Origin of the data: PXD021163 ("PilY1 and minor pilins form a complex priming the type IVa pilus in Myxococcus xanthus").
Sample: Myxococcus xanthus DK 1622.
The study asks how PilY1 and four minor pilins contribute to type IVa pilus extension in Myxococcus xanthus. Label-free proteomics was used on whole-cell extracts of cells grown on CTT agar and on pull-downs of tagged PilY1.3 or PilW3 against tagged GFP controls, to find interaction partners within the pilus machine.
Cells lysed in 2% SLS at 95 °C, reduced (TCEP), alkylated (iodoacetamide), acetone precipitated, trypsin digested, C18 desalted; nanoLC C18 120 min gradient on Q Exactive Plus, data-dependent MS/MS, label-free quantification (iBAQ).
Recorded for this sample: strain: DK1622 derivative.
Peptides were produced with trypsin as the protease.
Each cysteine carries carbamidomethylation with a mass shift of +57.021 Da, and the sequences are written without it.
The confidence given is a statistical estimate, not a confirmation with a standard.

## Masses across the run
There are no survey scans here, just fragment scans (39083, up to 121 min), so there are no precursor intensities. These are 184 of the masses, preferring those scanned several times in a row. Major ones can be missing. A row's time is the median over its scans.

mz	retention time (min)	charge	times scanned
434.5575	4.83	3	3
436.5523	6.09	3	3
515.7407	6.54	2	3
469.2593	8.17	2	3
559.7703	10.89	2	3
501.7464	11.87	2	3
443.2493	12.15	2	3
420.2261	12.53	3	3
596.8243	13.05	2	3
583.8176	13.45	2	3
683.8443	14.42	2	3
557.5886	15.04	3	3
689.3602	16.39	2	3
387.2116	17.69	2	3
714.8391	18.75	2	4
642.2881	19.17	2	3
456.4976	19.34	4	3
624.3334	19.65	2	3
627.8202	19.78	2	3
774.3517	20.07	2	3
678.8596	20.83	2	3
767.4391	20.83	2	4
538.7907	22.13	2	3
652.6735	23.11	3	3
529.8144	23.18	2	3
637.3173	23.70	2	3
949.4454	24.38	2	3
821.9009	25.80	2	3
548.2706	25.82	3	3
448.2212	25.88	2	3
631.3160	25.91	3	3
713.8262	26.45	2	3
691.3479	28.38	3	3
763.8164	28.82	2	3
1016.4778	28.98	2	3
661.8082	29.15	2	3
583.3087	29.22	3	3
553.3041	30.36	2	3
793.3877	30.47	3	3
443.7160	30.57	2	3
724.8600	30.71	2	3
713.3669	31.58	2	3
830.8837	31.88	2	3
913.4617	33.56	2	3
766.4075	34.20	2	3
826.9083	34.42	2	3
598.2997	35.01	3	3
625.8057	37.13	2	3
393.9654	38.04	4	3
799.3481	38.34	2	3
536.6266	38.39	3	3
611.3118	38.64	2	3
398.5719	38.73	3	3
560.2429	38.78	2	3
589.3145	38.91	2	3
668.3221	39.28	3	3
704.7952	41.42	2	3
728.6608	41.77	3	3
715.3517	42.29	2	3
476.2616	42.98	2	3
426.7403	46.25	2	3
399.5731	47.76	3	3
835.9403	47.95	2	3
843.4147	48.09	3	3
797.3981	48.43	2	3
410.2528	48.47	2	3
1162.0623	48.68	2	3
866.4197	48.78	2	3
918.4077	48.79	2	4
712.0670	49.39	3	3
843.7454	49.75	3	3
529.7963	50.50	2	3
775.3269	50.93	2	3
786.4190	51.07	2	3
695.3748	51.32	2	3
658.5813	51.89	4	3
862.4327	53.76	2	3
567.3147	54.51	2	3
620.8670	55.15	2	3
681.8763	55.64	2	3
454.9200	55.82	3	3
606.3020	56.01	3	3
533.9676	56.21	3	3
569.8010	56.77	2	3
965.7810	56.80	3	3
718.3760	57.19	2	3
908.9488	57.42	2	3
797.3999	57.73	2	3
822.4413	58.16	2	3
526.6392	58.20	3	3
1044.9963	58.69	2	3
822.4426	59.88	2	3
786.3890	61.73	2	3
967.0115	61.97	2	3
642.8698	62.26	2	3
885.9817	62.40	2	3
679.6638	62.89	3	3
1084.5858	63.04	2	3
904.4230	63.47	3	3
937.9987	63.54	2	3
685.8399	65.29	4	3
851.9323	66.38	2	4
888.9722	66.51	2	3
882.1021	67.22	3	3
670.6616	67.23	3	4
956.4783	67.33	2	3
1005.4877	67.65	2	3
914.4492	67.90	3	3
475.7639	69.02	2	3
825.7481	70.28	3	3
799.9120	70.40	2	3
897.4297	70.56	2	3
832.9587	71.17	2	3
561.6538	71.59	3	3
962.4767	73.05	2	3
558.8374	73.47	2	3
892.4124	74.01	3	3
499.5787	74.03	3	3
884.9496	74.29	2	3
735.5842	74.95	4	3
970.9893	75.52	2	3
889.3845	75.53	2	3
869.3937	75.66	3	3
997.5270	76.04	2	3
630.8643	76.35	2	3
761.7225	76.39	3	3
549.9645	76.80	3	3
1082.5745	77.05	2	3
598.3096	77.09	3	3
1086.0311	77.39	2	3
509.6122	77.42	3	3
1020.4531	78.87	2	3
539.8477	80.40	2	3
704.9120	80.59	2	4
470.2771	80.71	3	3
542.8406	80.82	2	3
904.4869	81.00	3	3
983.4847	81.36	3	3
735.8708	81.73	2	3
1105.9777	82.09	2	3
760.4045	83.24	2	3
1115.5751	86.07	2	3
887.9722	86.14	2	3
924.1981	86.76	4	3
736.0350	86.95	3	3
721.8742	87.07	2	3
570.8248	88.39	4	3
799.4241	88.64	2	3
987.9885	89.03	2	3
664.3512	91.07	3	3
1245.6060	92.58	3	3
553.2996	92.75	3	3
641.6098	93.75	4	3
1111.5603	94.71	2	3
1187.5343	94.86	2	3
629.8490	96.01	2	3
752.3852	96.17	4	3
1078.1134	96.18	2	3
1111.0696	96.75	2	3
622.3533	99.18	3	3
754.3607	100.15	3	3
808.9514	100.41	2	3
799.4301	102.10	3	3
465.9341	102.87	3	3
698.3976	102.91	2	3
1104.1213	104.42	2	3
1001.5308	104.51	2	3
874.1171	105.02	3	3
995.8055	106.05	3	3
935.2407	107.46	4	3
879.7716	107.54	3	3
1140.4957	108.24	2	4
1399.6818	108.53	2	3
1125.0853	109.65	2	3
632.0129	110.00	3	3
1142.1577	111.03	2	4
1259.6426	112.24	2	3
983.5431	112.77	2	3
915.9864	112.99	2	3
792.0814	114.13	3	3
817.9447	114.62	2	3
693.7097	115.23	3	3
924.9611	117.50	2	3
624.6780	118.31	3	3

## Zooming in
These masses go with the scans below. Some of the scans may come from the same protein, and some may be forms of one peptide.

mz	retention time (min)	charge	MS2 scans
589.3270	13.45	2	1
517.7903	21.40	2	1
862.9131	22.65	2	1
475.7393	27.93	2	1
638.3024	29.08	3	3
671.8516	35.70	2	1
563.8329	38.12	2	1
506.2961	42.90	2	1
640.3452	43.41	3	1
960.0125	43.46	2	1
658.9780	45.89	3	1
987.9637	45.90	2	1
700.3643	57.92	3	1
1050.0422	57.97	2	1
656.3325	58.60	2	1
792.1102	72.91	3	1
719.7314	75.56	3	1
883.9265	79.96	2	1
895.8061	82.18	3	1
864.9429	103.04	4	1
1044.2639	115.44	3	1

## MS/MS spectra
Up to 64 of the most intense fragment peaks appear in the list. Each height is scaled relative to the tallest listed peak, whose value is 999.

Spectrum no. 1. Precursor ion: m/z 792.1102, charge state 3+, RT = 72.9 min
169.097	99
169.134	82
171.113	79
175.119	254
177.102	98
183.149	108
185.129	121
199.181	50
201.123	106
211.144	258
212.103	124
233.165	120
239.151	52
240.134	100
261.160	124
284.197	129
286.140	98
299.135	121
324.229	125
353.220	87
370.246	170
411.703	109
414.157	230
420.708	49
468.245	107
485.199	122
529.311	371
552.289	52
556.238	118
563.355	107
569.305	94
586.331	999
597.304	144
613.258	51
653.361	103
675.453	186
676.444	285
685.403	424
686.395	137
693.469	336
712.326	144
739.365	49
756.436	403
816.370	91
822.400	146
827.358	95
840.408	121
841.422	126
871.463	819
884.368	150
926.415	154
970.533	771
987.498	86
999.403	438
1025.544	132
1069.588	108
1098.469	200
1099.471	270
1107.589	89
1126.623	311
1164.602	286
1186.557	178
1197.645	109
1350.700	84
Best match: QKLPLIPNSDAAGVVDAVGPGVTR [0.99]
Fragment ions:
| m/z | ion |
|---|---|
| 171.113 | int AV |
| 175.119 | y1 |
| 183.149 | int LP-28 |
| 201.123 | int VT |
| 211.144 | int LP |
| 212.103 | int PN |
| 239.151 | b2-18 |
| 240.134 | b2-17 |
| 286.140 | int VDA |
| 299.135 | int PNS |
| 324.229 | int LPL |
| 353.220 | b3-17 |
| 370.246 | b3 |
| 485.199 | int PNSDA |
| 529.311 | y5 |
| 556.238 | int PNSDAA |
| 563.355 | b5-17 |
| 569.305 | y6-17 |
| 586.331 | y6 |
| 653.361 | b13(2+) |
| 675.453 | b6-18 |
| 676.444 | b6-17 |
| 685.403 | y7 |
| 693.469 | b6 |
| 756.436 | y8 |
| 841.422 | y18(2+) |
| 871.463 | y9 |
| 970.533 | y10 |
| 1069.588 | y11 |
| 1126.623 | y12 |

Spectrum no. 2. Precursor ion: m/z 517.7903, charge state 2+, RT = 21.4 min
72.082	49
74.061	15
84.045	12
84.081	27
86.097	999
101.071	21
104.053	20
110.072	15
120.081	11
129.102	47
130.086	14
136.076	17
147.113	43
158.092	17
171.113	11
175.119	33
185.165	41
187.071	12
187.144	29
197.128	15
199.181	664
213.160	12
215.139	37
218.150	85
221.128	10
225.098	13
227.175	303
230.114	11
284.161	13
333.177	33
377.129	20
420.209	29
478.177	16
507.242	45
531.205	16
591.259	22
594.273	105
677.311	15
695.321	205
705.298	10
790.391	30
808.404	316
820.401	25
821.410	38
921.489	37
Best match: IIITSSSDAK [0.99]
Fragment ions:
| m/z | ion |
|---|---|
| 74.061 | immonium T |
| 84.081 | immonium K-17 |
| 86.097 | immonium L/I |
| 129.102 | y1-18 |
| 130.086 | y1-17 |
| 147.113 | y1 |
| 187.071 | int DA |
| 187.144 | int IT-28 |
| 197.128 | int IT-18 |
| 199.181 | a2 |
| 215.139 | int IT |
| 218.150 | y2 |
| 227.175 | b2 |
| 333.177 | y3 |
| 377.129 | int SSSD |
| 420.209 | y4 |
| 507.242 | y5 |
| 594.273 | y6 |
| 677.311 | y7-18 |
| 695.321 | y7 |
| 790.391 | y8-18 |
| 808.404 | y8 |
| 921.489 | y9 |

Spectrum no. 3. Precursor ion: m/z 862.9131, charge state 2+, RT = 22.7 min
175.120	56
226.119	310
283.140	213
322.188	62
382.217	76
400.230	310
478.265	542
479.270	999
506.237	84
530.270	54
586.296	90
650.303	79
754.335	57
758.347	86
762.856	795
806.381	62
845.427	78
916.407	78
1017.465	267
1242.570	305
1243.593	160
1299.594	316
Best match: no confident match

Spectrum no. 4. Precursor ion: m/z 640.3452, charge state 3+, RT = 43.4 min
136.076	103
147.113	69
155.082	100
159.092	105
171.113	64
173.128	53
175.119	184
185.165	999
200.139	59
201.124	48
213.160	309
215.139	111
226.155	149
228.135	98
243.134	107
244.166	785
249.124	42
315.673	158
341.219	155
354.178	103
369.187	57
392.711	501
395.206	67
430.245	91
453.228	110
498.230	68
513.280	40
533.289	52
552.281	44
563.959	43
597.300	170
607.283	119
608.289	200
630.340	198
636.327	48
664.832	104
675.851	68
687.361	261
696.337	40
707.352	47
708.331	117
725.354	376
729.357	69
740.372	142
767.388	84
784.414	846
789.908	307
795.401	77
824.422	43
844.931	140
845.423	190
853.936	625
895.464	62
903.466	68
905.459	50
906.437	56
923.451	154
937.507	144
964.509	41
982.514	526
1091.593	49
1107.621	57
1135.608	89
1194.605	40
Best match: LVQVERPDPTPGPMQVR [0.99]
Fragment ions:
| m/z | ion |
|---|---|
| 155.082 | int PG |
| 175.119 | y1 |
| 185.165 | a2 |
| 200.139 | int VQ-28 |
| 213.160 | b2 |
| 228.135 | int VQ |
| 315.673 | y5(2+) |
| 341.219 | b3 |
| 369.187 | int RPD |
| 392.711 | y7(2+) |
| 498.230 | int ERPD |
| 513.280 | int QVER |
| 533.289 | y4 |
| 630.340 | y5 |
| 675.851 | y12(2+) |
| 687.361 | y6 |
| 740.372 | y13(2+) |
| 767.388 | y7-17 |
| 784.414 | y7 |
| 789.908 | y14(2+) |
| 844.931 | y15-18(2+) |
| 845.423 | y15-17(2+) |
| 853.936 | y15(2+) |
| 903.466 | y16(2+) |
| 937.507 | b8 |
| 964.509 | y9-18 |
| 982.514 | y9 |
| 1107.621 | a10 |
| 1135.608 | b10 |

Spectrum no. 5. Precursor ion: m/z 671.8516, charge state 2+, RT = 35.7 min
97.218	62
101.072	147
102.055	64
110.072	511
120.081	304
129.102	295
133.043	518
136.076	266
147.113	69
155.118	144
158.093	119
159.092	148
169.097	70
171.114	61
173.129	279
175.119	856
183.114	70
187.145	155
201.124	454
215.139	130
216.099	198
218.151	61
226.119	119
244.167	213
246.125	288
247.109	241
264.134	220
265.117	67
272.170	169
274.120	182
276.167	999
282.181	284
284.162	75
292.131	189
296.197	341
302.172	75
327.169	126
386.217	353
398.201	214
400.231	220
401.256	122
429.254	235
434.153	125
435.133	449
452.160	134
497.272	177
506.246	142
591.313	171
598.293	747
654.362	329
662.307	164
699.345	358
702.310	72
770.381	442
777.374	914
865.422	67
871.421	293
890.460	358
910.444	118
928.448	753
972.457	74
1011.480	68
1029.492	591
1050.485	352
Best match: LSLTGTATPDNPR [0.99]
Fragment ions:
| m/z | ion |
|---|---|
| 158.093 | y1-17 |
| 173.129 | a2 |
| 175.119 | y1 |
| 183.114 | b2-18 |
| 201.124 | b2 |
| 272.170 | y2 |
| 284.162 | int SLT-18 |
| 296.197 | b3-18 |
| 302.172 | int SLT |
| 386.217 | y3 |
| 506.246 | y10-18(2+) |
| 598.293 | y5 |
| 699.345 | y6 |
| 770.381 | y7 |
| 871.421 | y8 |
| 910.444 | y9-18 |
| 928.448 | y9 |
| 1011.480 | y10-18 |
| 1029.492 | y10 |
Another precursor seems to contribute: QYCIGETVDTR (2+, m/z 671.31): y2 276.167, b2 292.131, b3 452.160, y5 591.313, y7 777.374, y8 890.460, y9 1050.485

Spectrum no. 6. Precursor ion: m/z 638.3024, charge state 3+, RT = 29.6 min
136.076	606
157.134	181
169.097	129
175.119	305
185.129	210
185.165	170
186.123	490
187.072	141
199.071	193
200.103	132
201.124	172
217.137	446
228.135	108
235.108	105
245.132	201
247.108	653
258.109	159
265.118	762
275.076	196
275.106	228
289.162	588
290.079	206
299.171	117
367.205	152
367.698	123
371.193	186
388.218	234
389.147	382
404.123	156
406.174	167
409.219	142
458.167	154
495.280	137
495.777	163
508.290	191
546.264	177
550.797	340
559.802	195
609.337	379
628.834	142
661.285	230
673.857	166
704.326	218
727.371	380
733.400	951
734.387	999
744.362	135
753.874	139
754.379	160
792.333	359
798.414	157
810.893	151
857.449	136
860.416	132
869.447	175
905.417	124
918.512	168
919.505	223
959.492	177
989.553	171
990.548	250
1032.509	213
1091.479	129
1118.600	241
Best match: no confident match

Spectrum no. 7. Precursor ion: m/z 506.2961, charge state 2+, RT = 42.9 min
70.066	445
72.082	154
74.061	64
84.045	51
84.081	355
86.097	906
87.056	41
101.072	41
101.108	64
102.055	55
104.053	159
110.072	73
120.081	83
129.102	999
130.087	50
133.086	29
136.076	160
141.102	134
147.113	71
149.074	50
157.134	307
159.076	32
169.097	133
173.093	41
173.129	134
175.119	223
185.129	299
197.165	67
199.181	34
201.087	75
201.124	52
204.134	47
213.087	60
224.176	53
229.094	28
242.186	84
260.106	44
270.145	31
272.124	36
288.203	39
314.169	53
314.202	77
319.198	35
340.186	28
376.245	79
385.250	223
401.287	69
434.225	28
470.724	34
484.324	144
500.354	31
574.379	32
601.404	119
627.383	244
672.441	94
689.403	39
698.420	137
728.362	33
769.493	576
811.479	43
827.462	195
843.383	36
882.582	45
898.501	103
Best match: LAEAPEIIR [0.99]
Fragment ions:
| m/z | ion |
|---|---|
| 70.066 | immonium P |
| 84.045 | immonium E-18 |
| 86.097 | immonium L/I |
| 102.055 | immonium E |
| 157.134 | a2 |
| 175.119 | y1 |
| 185.129 | b2 |
| 272.124 | int AEA |
| 288.203 | y2 |
| 314.169 | b3 |
| 340.186 | int PEI |
| 401.287 | y3 |
| 627.383 | y5 |
| 698.420 | y6 |
| 827.462 | y7 |
| 898.501 | y8 |
Another precursor seems to contribute: KLPATVLIR (2+, m/z 505.84): b2 242.186, y4 500.354, y5 601.404, y6 672.441, y7 769.493, y8 882.582

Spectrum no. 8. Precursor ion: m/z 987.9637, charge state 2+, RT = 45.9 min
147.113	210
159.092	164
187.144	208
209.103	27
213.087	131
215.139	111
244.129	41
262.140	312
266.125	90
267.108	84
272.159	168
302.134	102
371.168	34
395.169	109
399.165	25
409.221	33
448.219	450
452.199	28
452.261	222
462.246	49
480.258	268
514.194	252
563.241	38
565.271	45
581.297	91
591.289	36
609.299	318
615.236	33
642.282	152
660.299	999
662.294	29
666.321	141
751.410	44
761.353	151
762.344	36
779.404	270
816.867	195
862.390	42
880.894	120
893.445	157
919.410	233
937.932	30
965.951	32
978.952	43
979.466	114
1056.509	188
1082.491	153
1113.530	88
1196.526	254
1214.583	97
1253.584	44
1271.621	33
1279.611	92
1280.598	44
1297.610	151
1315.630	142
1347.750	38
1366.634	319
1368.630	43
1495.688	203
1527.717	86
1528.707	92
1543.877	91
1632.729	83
Best match: TLGAHEGINYGTTPDWDK [0.99]
Fragment ions:
| m/z | ion |
|---|---|
| 147.113 | y1 |
| 159.092 | immonium W |
| 187.144 | a2 |
| 209.103 | int AH |
| 213.087 | int PD |
| 215.139 | b2 |
| 244.129 | y2-18 |
| 262.140 | y2 |
| 266.125 | int GAH |
| 267.108 | int HE |
| 272.159 | b3 |
| 395.169 | int GAHE |
| 399.165 | int PDW |
| 448.219 | y3 |
| 452.261 | a5 |
| 462.246 | b5-18 |
| 480.258 | b5 |
| 514.194 | int PDWD |
| 563.241 | y4 |
| 591.289 | b6-18 |
| 609.299 | b6 |
| 642.282 | y5-18 |
| 660.299 | y5 |
| 666.321 | b7 |
| 751.410 | a8 |
| 761.353 | y6 |
| 779.404 | b8 |
| 816.867 | y14(2+) |
| 862.390 | y7 |
| 880.894 | y16(2+) |
| 893.445 | b9 |
| 919.410 | y8 |
| 978.952 | parent-18(2+) |
| 1056.509 | b10 |
| 1082.491 | y9 |
| 1113.530 | b11 |
| 1196.526 | y10 |
| 1214.583 | b12 |
| 1297.610 | b13-18 |
| 1315.630 | b13 |
| 1366.634 | y12 |
| 1495.688 | y13 |
| 1527.717 | b15 |
| 1632.729 | y14 |

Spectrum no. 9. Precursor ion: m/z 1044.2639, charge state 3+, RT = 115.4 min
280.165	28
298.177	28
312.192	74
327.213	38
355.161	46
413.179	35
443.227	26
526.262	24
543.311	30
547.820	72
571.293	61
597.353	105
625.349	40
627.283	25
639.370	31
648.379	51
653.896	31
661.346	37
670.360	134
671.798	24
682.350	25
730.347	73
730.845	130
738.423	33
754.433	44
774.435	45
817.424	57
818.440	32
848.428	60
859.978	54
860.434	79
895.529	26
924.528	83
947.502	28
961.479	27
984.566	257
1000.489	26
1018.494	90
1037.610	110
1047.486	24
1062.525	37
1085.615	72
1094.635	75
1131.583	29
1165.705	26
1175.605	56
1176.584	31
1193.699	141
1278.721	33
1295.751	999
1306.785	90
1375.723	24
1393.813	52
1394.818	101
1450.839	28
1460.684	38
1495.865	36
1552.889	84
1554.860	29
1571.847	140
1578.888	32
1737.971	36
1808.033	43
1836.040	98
Best match: AVRPGGTVSVIGVLSGGAGTVPLTPILMQNLR [0.99]
Fragment ions:
| m/z | ion |
|---|---|
| 280.165 | int TVP-18 |
| 298.177 | int TVP |
| 312.192 | int PLT |
| 327.213 | b3 |
| 543.311 | y9(2+) |
| 547.820 | b12(2+) |
| 597.353 | b13(2+) |
| 639.370 | y11-18(2+) |
| 648.379 | y11(2+) |
| 653.896 | b14(2+) |
| 661.346 | y5 |
| 738.423 | b8 |
| 754.433 | b17(2+) |
| 774.435 | y6 |
| 859.978 | b20-18(2+) |
| 924.528 | b10 |
| 984.566 | y8 |
| 1037.610 | b11 |
| 1085.615 | y9 |
| 1094.635 | b12 |
| 1165.705 | a13 |
| 1193.699 | b13 |
| 1278.721 | y11-17 |
| 1295.751 | y11 |
| 1306.785 | b14 |
| 1393.813 | b15 |
| 1394.818 | y12 |
| 1450.839 | b16 |
| 1495.865 | y13 |
| 1552.889 | y14 |
| 1578.888 | b18 |
| 1737.971 | y17 |
| 1808.033 | a21 |
| 1836.040 | b21 |

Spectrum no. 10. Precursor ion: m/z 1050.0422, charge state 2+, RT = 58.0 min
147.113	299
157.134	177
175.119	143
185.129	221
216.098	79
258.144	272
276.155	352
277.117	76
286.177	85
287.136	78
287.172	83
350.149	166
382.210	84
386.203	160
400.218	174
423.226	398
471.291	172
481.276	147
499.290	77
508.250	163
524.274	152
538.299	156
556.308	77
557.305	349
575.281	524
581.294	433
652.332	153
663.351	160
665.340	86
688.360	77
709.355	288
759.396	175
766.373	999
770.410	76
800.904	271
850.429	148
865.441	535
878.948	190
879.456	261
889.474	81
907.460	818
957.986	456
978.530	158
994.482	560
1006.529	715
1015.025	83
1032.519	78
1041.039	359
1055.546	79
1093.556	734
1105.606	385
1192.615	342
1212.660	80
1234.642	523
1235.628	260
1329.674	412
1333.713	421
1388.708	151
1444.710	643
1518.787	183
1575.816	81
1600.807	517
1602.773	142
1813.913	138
Best match: ALTGGVGVDHVVEVGGAGTFEK [0.99]
Fragment ions:
| m/z | ion |
|---|---|
| 147.113 | y1 |
| 157.134 | a2 |
| 185.129 | b2 |
| 216.098 | int TGG |
| 258.144 | y2-18 |
| 276.155 | y2 |
| 277.117 | int FE |
| 286.177 | b3 |
| 287.136 | int GAGT |
| 382.210 | b5-18 |
| 400.218 | b5 |
| 423.226 | y3 |
| 471.291 | a6 |
| 481.276 | b6-18 |
| 499.290 | b6 |
| 524.274 | y4 |
| 538.299 | b7-18 |
| 556.308 | b7 |
| 581.294 | y5 |
| 652.332 | y6 |
| 665.340 | y13(2+) |
| 709.355 | y7 |
| 766.373 | y8 |
| 770.410 | b9 |
| 800.904 | y16(2+) |
| 850.429 | y17(2+) |
| 865.441 | y9 |
| 878.948 | y18(2+) |
| 879.456 | y18(2+) 13C |
| 907.460 | b10 |
| 957.986 | y20(2+) |
| 994.482 | y10 |
| 1006.529 | b11 |
| 1041.039 | parent-18(2+) |
| 1093.556 | y11 |
| 1105.606 | b12 |
| 1192.615 | y12 |
| 1234.642 | b13 |
| 1329.674 | y13 |
| 1333.713 | b14 |
| 1444.710 | y14 |
| 1518.787 | b17 |
| 1575.816 | b18 |
| 1600.807 | y16 |
| 1813.913 | y19 |

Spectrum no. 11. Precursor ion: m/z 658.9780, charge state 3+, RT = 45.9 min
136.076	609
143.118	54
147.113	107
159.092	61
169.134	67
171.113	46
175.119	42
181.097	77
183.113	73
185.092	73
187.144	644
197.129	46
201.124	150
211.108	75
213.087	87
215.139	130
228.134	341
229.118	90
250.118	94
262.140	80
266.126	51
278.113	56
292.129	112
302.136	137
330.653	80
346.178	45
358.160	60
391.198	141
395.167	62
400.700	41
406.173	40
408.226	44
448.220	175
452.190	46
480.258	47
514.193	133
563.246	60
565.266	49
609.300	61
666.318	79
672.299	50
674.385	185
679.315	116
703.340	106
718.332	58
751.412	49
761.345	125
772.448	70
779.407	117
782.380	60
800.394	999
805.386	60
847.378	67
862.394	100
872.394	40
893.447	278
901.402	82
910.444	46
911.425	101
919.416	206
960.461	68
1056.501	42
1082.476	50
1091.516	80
Same neutral mass as scan 8, at another charge and at about the same time. The peaks in common include that scan's y1, y2, y3, y4, y6, y7, y8 and y9.
Best match: TLGAHEGINYGTTPDWDK [0.99]
Fragment ions:
| m/z | ion |
|---|---|
| 136.076 | immonium Y |
| 143.118 | int LG-28 |
| 147.113 | y1 |
| 159.092 | immonium W |
| 171.113 | int LG |
| 185.092 | int PD-28 |
| 187.144 | a2 |
| 197.129 | b2-18 |
| 213.087 | int PD |
| 215.139 | b2 |
| 228.134 | int IN |
| 250.118 | int NY-28 |
| 262.140 | y2 |
| 266.126 | int GAH |
| 278.113 | int NY |
| 330.653 | y5(2+) |
| 391.198 | int INY |
| 395.167 | int GAHE |
| 448.220 | y3 |
| 480.258 | b5 |
| 514.193 | int PDWD |
| 563.246 | y4 |
| 609.300 | b6 |
| 666.318 | b7 |
| 751.412 | a8 |
| 761.345 | y6 |
| 779.407 | b8 |
| 862.394 | y7 |
| 893.447 | b9 |
| 901.402 | y8-18 |
| 919.416 | y8 |
| 1056.501 | b10 |
| 1082.476 | y9 |

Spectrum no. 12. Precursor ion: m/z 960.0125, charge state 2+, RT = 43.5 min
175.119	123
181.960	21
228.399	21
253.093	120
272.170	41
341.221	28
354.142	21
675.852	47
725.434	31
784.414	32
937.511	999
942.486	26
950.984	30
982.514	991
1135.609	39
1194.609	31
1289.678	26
The same neutral mass as scan 4, at another charge and at about the same time. The peaks in common include scan 4's b3, b8, b10, y1, y7, y9 and y12(2+).
Best match: LVQVERPDPTPGPMQVR [0.90]
Fragment ions:
| m/z | ion |
|---|---|
| 175.119 | y1 |
| 341.221 | b3 |
| 675.852 | y12(2+) |
| 725.434 | b6 |
| 784.414 | y7 |
| 937.511 | b8 |
| 982.514 | y9 |
| 1135.609 | b10 |
| 1194.609 | y11 |
| 1289.678 | b12 |

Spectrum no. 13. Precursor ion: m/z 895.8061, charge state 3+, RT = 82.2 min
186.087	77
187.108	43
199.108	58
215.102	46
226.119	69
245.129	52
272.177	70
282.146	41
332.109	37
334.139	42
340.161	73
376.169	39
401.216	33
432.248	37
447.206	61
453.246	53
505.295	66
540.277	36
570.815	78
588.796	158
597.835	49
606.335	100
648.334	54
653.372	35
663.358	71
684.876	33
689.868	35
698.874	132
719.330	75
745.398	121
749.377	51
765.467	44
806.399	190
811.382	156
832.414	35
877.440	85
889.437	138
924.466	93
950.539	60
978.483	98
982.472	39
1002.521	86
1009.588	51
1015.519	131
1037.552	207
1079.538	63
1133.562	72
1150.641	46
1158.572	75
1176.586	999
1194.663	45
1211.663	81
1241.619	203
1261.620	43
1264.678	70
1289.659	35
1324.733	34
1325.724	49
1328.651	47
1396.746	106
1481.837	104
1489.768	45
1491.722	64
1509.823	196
Best match: GQPLTRPSLPFMAIPTTAGTGSEVTR [0.99]
Fragment ions:
| m/z | ion |
|---|---|
| 186.087 | b2 |
| 199.108 | int PT |
| 226.119 | int QP |
| 245.129 | int PF |
| 376.169 | int PFM |
| 447.206 | int PFMA |
| 540.277 | y11(2+) |
| 588.796 | y12(2+) |
| 597.835 | b11(2+) |
| 648.334 | y6 |
| 653.372 | b6 |
| 663.358 | b12(2+) |
| 689.868 | b13-18(2+) |
| 698.874 | b13(2+) |
| 749.377 | y7 |
| 806.399 | y8 |
| 877.440 | y9 |
| 950.539 | b9 |
| 978.483 | y10 |
| 1079.538 | y11 |
| 1158.572 | y12-18 |
| 1176.586 | y12 |
| 1194.663 | b11 |
| 1289.659 | y13 |
| 1396.746 | b13 |
| 1481.837 | a14 |
| 1509.823 | b14 |

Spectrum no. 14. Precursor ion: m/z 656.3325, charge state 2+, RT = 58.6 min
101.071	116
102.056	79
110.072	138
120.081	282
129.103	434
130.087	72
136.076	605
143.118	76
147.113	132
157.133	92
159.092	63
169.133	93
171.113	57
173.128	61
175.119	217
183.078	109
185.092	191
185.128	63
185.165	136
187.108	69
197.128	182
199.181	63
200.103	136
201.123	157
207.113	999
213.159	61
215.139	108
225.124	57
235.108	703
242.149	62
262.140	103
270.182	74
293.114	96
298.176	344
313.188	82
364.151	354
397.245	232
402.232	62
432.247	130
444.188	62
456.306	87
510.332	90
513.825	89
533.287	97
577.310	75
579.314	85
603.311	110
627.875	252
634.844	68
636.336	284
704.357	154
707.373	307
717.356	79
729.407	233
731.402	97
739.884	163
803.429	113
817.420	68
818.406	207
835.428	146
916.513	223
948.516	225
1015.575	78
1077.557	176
Best match: AYEIQAGFGLDK [0.99]
Fragment ions:
| m/z | ion |
|---|---|
| 101.071 | immonium Q |
| 102.056 | immonium E |
| 120.081 | immonium F |
| 129.103 | y1-18 |
| 130.087 | y1-17 |
| 136.076 | immonium Y |
| 143.118 | int GL-28 |
| 147.113 | y1 |
| 171.113 | int GL |
| 200.103 | int QA |
| 207.113 | a2 |
| 235.108 | b2 |
| 242.149 | int IQ |
| 262.140 | y2 |
| 293.114 | int YE |
| 313.188 | int IQA |
| 364.151 | b3 |
| 432.247 | y4 |
| 579.314 | y5 |
| 636.336 | y6 |
| 707.373 | y7 |
| 817.420 | y8-18 |
| 818.406 | y8-17 |
| 835.428 | y8 |
| 948.516 | y9 |
| 1077.557 | y10 |

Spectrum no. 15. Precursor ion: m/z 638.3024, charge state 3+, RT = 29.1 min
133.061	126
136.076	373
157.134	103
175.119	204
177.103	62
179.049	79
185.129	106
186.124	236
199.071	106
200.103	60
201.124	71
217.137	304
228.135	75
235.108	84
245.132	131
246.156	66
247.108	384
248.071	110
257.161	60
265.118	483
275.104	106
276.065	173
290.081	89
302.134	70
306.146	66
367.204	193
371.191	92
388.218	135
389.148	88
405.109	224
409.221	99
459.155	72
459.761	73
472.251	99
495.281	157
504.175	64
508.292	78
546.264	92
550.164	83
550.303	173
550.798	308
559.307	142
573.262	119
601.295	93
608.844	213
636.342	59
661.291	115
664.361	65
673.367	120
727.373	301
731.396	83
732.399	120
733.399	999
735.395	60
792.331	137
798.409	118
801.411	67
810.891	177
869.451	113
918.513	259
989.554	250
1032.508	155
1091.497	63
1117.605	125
Best match: no confident match

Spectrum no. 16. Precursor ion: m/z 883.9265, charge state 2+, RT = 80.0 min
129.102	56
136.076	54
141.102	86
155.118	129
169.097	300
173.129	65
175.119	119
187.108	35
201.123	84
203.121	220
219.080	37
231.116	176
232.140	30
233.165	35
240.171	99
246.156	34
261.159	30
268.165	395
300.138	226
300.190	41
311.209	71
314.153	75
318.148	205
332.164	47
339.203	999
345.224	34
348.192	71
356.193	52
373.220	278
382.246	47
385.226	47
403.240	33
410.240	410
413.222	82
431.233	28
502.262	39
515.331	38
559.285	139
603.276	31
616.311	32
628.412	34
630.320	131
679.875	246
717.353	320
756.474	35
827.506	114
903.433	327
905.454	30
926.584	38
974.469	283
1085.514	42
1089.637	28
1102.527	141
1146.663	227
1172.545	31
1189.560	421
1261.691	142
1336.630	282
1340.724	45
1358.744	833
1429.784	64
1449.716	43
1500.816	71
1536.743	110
Best match: VMSLFSQAWSAGEPTR [0.90]
Fragment ions:
| m/z | ion |
|---|---|
| 173.129 | int SL-28 |
| 175.119 | y1 |
| 201.123 | int SL |
| 203.121 | a2 |
| 219.080 | int MS |
| 231.116 | b2 |
| 233.165 | int LF-28 |
| 261.159 | int LF |
| 300.138 | b3-18 |
| 314.153 | int MSL-18 |
| 318.148 | b3 |
| 332.164 | int MSL |
| 348.192 | int SLF |
| 356.193 | y3-17 |
| 373.220 | y3 |
| 403.240 | a4 |
| 413.222 | b4-18 |
| 431.233 | b4 |
| 502.262 | y4 |
| 559.285 | y5 |
| 630.320 | y6 |
| 717.353 | y7 |
| 903.433 | y8 |
| 974.469 | y9 |
| 1102.527 | y10 |
| 1189.560 | y11 |
| 1336.630 | y12 |
| 1449.716 | y13 |
| 1536.743 | y14 |

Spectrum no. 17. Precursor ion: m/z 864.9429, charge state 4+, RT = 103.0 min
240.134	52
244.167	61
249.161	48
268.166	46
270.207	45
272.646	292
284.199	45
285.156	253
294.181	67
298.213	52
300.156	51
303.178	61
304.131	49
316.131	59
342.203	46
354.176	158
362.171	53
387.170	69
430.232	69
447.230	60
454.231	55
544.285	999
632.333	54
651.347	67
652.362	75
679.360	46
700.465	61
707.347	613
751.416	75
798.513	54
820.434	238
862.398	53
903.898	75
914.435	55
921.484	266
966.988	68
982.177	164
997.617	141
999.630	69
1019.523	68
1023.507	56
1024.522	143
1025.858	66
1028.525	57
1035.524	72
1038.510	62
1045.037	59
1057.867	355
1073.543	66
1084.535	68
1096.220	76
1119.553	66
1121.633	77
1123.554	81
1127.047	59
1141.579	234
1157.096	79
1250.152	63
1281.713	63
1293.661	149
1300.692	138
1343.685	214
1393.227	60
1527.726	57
Best match: unknown

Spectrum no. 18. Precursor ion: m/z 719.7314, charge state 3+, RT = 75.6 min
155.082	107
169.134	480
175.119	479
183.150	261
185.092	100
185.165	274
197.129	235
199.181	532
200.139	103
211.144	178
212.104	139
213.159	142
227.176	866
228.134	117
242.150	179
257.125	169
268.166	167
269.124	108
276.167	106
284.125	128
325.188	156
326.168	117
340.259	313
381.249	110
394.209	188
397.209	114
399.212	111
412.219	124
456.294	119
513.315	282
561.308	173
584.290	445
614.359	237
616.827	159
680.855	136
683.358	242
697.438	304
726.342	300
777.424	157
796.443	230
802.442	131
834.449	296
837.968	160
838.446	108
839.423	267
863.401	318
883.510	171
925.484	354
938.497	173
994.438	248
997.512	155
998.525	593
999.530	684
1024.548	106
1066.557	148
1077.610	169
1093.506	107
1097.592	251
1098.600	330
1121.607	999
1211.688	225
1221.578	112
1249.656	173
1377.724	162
Best match: AASGPVALIQQPVELVGQHSR [0.99]
Fragment ions:
| m/z | ion |
|---|---|
| 175.119 | y1 |
| 212.104 | b3-18 |
| 268.166 | int PVA |
| 269.124 | b4-18 |
| 325.188 | int QPV |
| 381.249 | int PVAL |
| 399.212 | y3 |
| 561.308 | y10(2+) |
| 584.290 | y5 |
| 616.827 | y11-17(2+) |
| 680.855 | y12-17(2+) |
| 683.358 | y6 |
| 796.443 | y7 |
| 837.968 | y15(2+) |
| 925.484 | y8 |
| 1024.548 | y9 |
| 1121.607 | y10 |
| 1249.656 | y11 |
| 1377.724 | y12 |
Another precursor seems to contribute: ILLVDGEPVGGVLR (2+, m/z 718.93): b2 227.176, b3 340.259, y7 697.438, y10 998.525, y11 1097.592

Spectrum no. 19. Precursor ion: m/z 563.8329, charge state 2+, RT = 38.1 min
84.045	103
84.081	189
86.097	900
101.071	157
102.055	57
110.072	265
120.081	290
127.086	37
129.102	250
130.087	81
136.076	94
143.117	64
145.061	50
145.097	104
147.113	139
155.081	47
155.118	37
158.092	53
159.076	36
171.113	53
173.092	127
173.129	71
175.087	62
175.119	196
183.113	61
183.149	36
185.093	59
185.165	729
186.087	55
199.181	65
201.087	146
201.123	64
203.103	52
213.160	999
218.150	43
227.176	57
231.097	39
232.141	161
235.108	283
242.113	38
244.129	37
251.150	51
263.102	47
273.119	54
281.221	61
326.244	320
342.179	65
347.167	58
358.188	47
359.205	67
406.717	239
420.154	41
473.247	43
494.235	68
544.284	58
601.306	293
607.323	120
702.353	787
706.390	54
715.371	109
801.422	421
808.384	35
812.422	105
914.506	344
Best match: VLLVTGANPSR [0.99]
Fragment ions:
| m/z | ion |
|---|---|
| 86.097 | immonium L/I |
| 158.092 | y1-17 |
| 159.076 | int TG |
| 173.129 | int VT-28 |
| 175.119 | y1 |
| 183.113 | int VT-18 |
| 185.093 | int PS |
| 185.165 | a2 |
| 186.087 | int AN |
| 199.181 | int LL-28 |
| 201.123 | int VT |
| 213.160 | b2 |
| 227.176 | int LL |
| 326.244 | b3 |
| 342.179 | y3-17 |
| 359.205 | y3 |
| 473.247 | y4 |
| 544.284 | y5 |
| 601.306 | y6 |
| 702.353 | y7 |
| 801.422 | y8 |
| 914.506 | y9 |

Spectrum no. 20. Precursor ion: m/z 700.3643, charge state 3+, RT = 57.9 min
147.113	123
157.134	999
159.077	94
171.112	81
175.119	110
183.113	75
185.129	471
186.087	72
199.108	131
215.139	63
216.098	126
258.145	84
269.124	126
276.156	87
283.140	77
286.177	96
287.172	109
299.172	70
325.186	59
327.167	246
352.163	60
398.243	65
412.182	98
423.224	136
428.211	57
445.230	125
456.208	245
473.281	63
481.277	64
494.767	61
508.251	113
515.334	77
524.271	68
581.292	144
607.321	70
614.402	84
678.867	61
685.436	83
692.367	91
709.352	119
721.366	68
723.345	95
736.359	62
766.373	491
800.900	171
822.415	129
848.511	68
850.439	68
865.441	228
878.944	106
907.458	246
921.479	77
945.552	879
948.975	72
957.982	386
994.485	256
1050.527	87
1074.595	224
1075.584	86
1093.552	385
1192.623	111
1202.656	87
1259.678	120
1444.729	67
Same neutral mass as scan 10, in a different charge state and at about the same time. The peaks in common include that scan's y9, y10, y11, y12, y16(2+), y17(2+), y18(2+) and y20(2+).
Best match: ALTGGVGVDHVVEVGGAGTFEK [0.99]
Fragment ions:
| m/z | ion |
|---|---|
| 147.113 | y1 |
| 157.134 | a2 |
| 159.077 | int TG |
| 185.129 | b2 |
| 186.087 | int GGA |
| 215.139 | int LT |
| 216.098 | int TGG |
| 258.145 | y2-18 |
| 276.156 | y2 |
| 286.177 | b3 |
| 325.186 | b4-18 |
| 352.163 | int VDH |
| 423.224 | y3 |
| 445.230 | b10-18(2+) |
| 481.277 | b6-18 |
| 494.767 | b11-18(2+) |
| 524.271 | y4 |
| 581.292 | y5 |
| 709.352 | y7 |
| 766.373 | y8 |
| 800.900 | y16(2+) |
| 850.439 | y17(2+) |
| 865.441 | y9 |
| 878.944 | y18(2+) |
| 907.458 | b10 |
| 948.975 | y20-18(2+) |
| 957.982 | y20(2+) |
| 994.485 | y10 |
| 1093.552 | y11 |
| 1192.623 | y12 |

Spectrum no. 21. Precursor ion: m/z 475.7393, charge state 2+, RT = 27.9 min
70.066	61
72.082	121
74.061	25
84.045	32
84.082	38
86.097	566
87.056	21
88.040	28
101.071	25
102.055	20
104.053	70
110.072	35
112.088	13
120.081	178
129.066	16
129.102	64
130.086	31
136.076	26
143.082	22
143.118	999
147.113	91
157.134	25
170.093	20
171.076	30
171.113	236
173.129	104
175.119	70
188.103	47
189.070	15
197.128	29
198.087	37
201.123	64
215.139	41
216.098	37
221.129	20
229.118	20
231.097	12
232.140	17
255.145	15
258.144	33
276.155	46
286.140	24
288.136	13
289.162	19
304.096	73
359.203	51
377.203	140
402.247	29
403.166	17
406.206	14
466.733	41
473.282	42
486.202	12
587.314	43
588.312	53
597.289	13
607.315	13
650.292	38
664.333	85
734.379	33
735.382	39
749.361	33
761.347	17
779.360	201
Best match: QSFDALNR [0.95]
Fragment ions:
| m/z | ion |
|---|---|
| 84.045 | immonium Q-17 |
| 86.097 | immonium L/I |
| 87.056 | immonium N |
| 88.040 | immonium D |
| 101.071 | a1 |
| 112.088 | immonium R-17 |
| 120.081 | immonium F |
| 175.119 | y1 |
| 188.103 | a2 |
| 198.087 | b2-18 |
| 216.098 | b2 |
| 289.162 | y2 |
| 402.247 | y3 |
| 466.733 | parent-18(2+) |
| 473.282 | y4 |
| 588.312 | y5 |
| 735.382 | y6 |
Another precursor seems to contribute: GLDGMVTEK (2+, m/z 475.24): y1 147.113, b2 171.113, y2 276.155, b3 286.140, y3 377.203, y5 607.315, y6 664.333, y7 779.360

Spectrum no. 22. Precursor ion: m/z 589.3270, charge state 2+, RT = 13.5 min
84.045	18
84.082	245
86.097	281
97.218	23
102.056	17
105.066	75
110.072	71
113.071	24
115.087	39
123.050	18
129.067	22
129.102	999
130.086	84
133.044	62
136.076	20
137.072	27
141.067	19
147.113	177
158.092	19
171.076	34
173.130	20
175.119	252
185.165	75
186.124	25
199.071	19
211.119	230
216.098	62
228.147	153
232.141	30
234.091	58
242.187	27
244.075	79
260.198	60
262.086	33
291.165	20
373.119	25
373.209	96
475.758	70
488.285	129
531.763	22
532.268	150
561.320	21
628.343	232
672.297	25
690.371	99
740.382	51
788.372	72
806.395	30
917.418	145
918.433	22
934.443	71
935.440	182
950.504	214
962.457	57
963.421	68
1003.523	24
Best match: ARPLHDALER [0.90]
Fragment ions:
| m/z | ion |
|---|---|
| 84.045 | immonium E-18 |
| 86.097 | immonium L/I |
| 102.056 | immonium E |
| 110.072 | immonium H |
| 158.092 | y1-17 |
| 175.119 | y1 |
| 211.119 | b2-17 |
| 228.147 | b2 |
| 475.758 | y8(2+) |
| 488.285 | y4 |
| 690.371 | b6 |
| 740.382 | y6 |
| 950.504 | y8 |
| 1003.523 | b9 |

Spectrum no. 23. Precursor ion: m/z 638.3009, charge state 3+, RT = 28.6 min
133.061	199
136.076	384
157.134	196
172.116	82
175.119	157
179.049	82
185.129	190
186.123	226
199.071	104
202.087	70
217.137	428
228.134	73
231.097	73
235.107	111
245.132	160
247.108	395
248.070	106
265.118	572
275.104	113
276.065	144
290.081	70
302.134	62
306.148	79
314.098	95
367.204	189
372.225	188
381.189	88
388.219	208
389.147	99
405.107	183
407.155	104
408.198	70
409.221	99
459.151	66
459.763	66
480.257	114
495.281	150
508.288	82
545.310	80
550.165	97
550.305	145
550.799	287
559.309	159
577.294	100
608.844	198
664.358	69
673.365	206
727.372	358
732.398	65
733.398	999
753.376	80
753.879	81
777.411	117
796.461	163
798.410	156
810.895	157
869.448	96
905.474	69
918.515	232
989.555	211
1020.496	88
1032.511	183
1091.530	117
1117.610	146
Best match: no peptide assigned
Seems to contain ions of: ALADQSIEATTR (2+, m/z 638.33): y1 175.119, b2 185.129, y5 577.294, y7 777.411, y8 905.474, y9 1020.496, y10 1091.530

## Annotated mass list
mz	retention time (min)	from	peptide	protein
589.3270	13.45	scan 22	ARPLHDALER	Alcohol dehydrogenase, iron-containing (Q1D8D1)
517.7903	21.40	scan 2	IIITSSSDAK	Oxidoreductase, zinc-binding dehydrogenase family (Q1D9Y9)
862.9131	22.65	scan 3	no label	-
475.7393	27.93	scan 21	QSFDALNR	Oxidoreductase, zinc-binding dehydrogenase family (Q1D9Y9)
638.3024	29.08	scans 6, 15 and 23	no label	-
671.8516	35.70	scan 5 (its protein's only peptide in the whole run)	LSLTGTATPDNPR	Lipoprotein (Q1CXD6) (rests on one peptide)
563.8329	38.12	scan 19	VLLVTGANPSR	Alcohol dehydrogenase, iron-containing (Q1D8D1)
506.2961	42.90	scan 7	LAEAPEIIR	Alcohol dehydrogenase, iron-containing (Q1D8D1)
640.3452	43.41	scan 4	LVQVERPDPTPGPMQVR	Oxidoreductase, zinc-binding dehydrogenase family (Q1D9Y9)
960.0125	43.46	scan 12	LVQVERPDPTPGPMQVR	Oxidoreductase, zinc-binding dehydrogenase family (Q1D9Y9)
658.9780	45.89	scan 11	TLGAHEGINYGTTPDWDK	Oxidoreductase, zinc-binding dehydrogenase family (Q1D9Y9)
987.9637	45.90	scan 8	TLGAHEGINYGTTPDWDK	Oxidoreductase, zinc-binding dehydrogenase family (Q1D9Y9)
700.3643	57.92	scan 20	ALTGGVGVDHVVEVGGAGTFEK	Oxidoreductase, zinc-binding dehydrogenase family (Q1D9Y9)
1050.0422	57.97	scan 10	ALTGGVGVDHVVEVGGAGTFEK	Oxidoreductase, zinc-binding dehydrogenase family (Q1D9Y9)
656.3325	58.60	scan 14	AYEIQAGFGLDK	Oxidoreductase, zinc-binding dehydrogenase family (Q1D9Y9)
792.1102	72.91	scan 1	QKLPLIPNSDAAGVVDAVGPGVTR	Oxidoreductase, zinc-binding dehydrogenase family (Q1D9Y9)
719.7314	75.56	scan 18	AASGPVALIQQPVELVGQHSR	FHA domain protein (Q1D5A5)
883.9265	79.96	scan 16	VMSLFSQAWSAGEPTR	Oxidoreductase, zinc-binding dehydrogenase family (Q1D9Y9)
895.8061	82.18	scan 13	GQPLTRPSLPFMAIPTTAGTGSEVTR	Alcohol dehydrogenase, iron-containing (Q1D8D1)
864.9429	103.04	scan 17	no label	-
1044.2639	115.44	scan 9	AVRPGGTVSVIGVLSGGAGTVPLTPILMQNLR	Oxidoreductase, zinc-binding dehydrogenase family (Q1D9Y9)

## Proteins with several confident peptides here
- Scans 1, 2, 4, 8, 9, 10, 11, 12, 14, 16, 20 and 21: 9 peptides of Oxidoreductase, zinc-binding dehydrogenase family (MXAN_2314, Q1D9Y9). These scans cover residues 3-31, 55-78, 85-100, 187-196, 202-219, 223-244, 248-279 and 289-296 of its 337 residues.
- Scans 7, 13, 19 and 22: 4 peptides of Alcohol dehydrogenase, iron-containing (MXAN_2881, Q1D8D1). These scans cover residues 25-33, 40-60 and 129-154 of its 392 residues.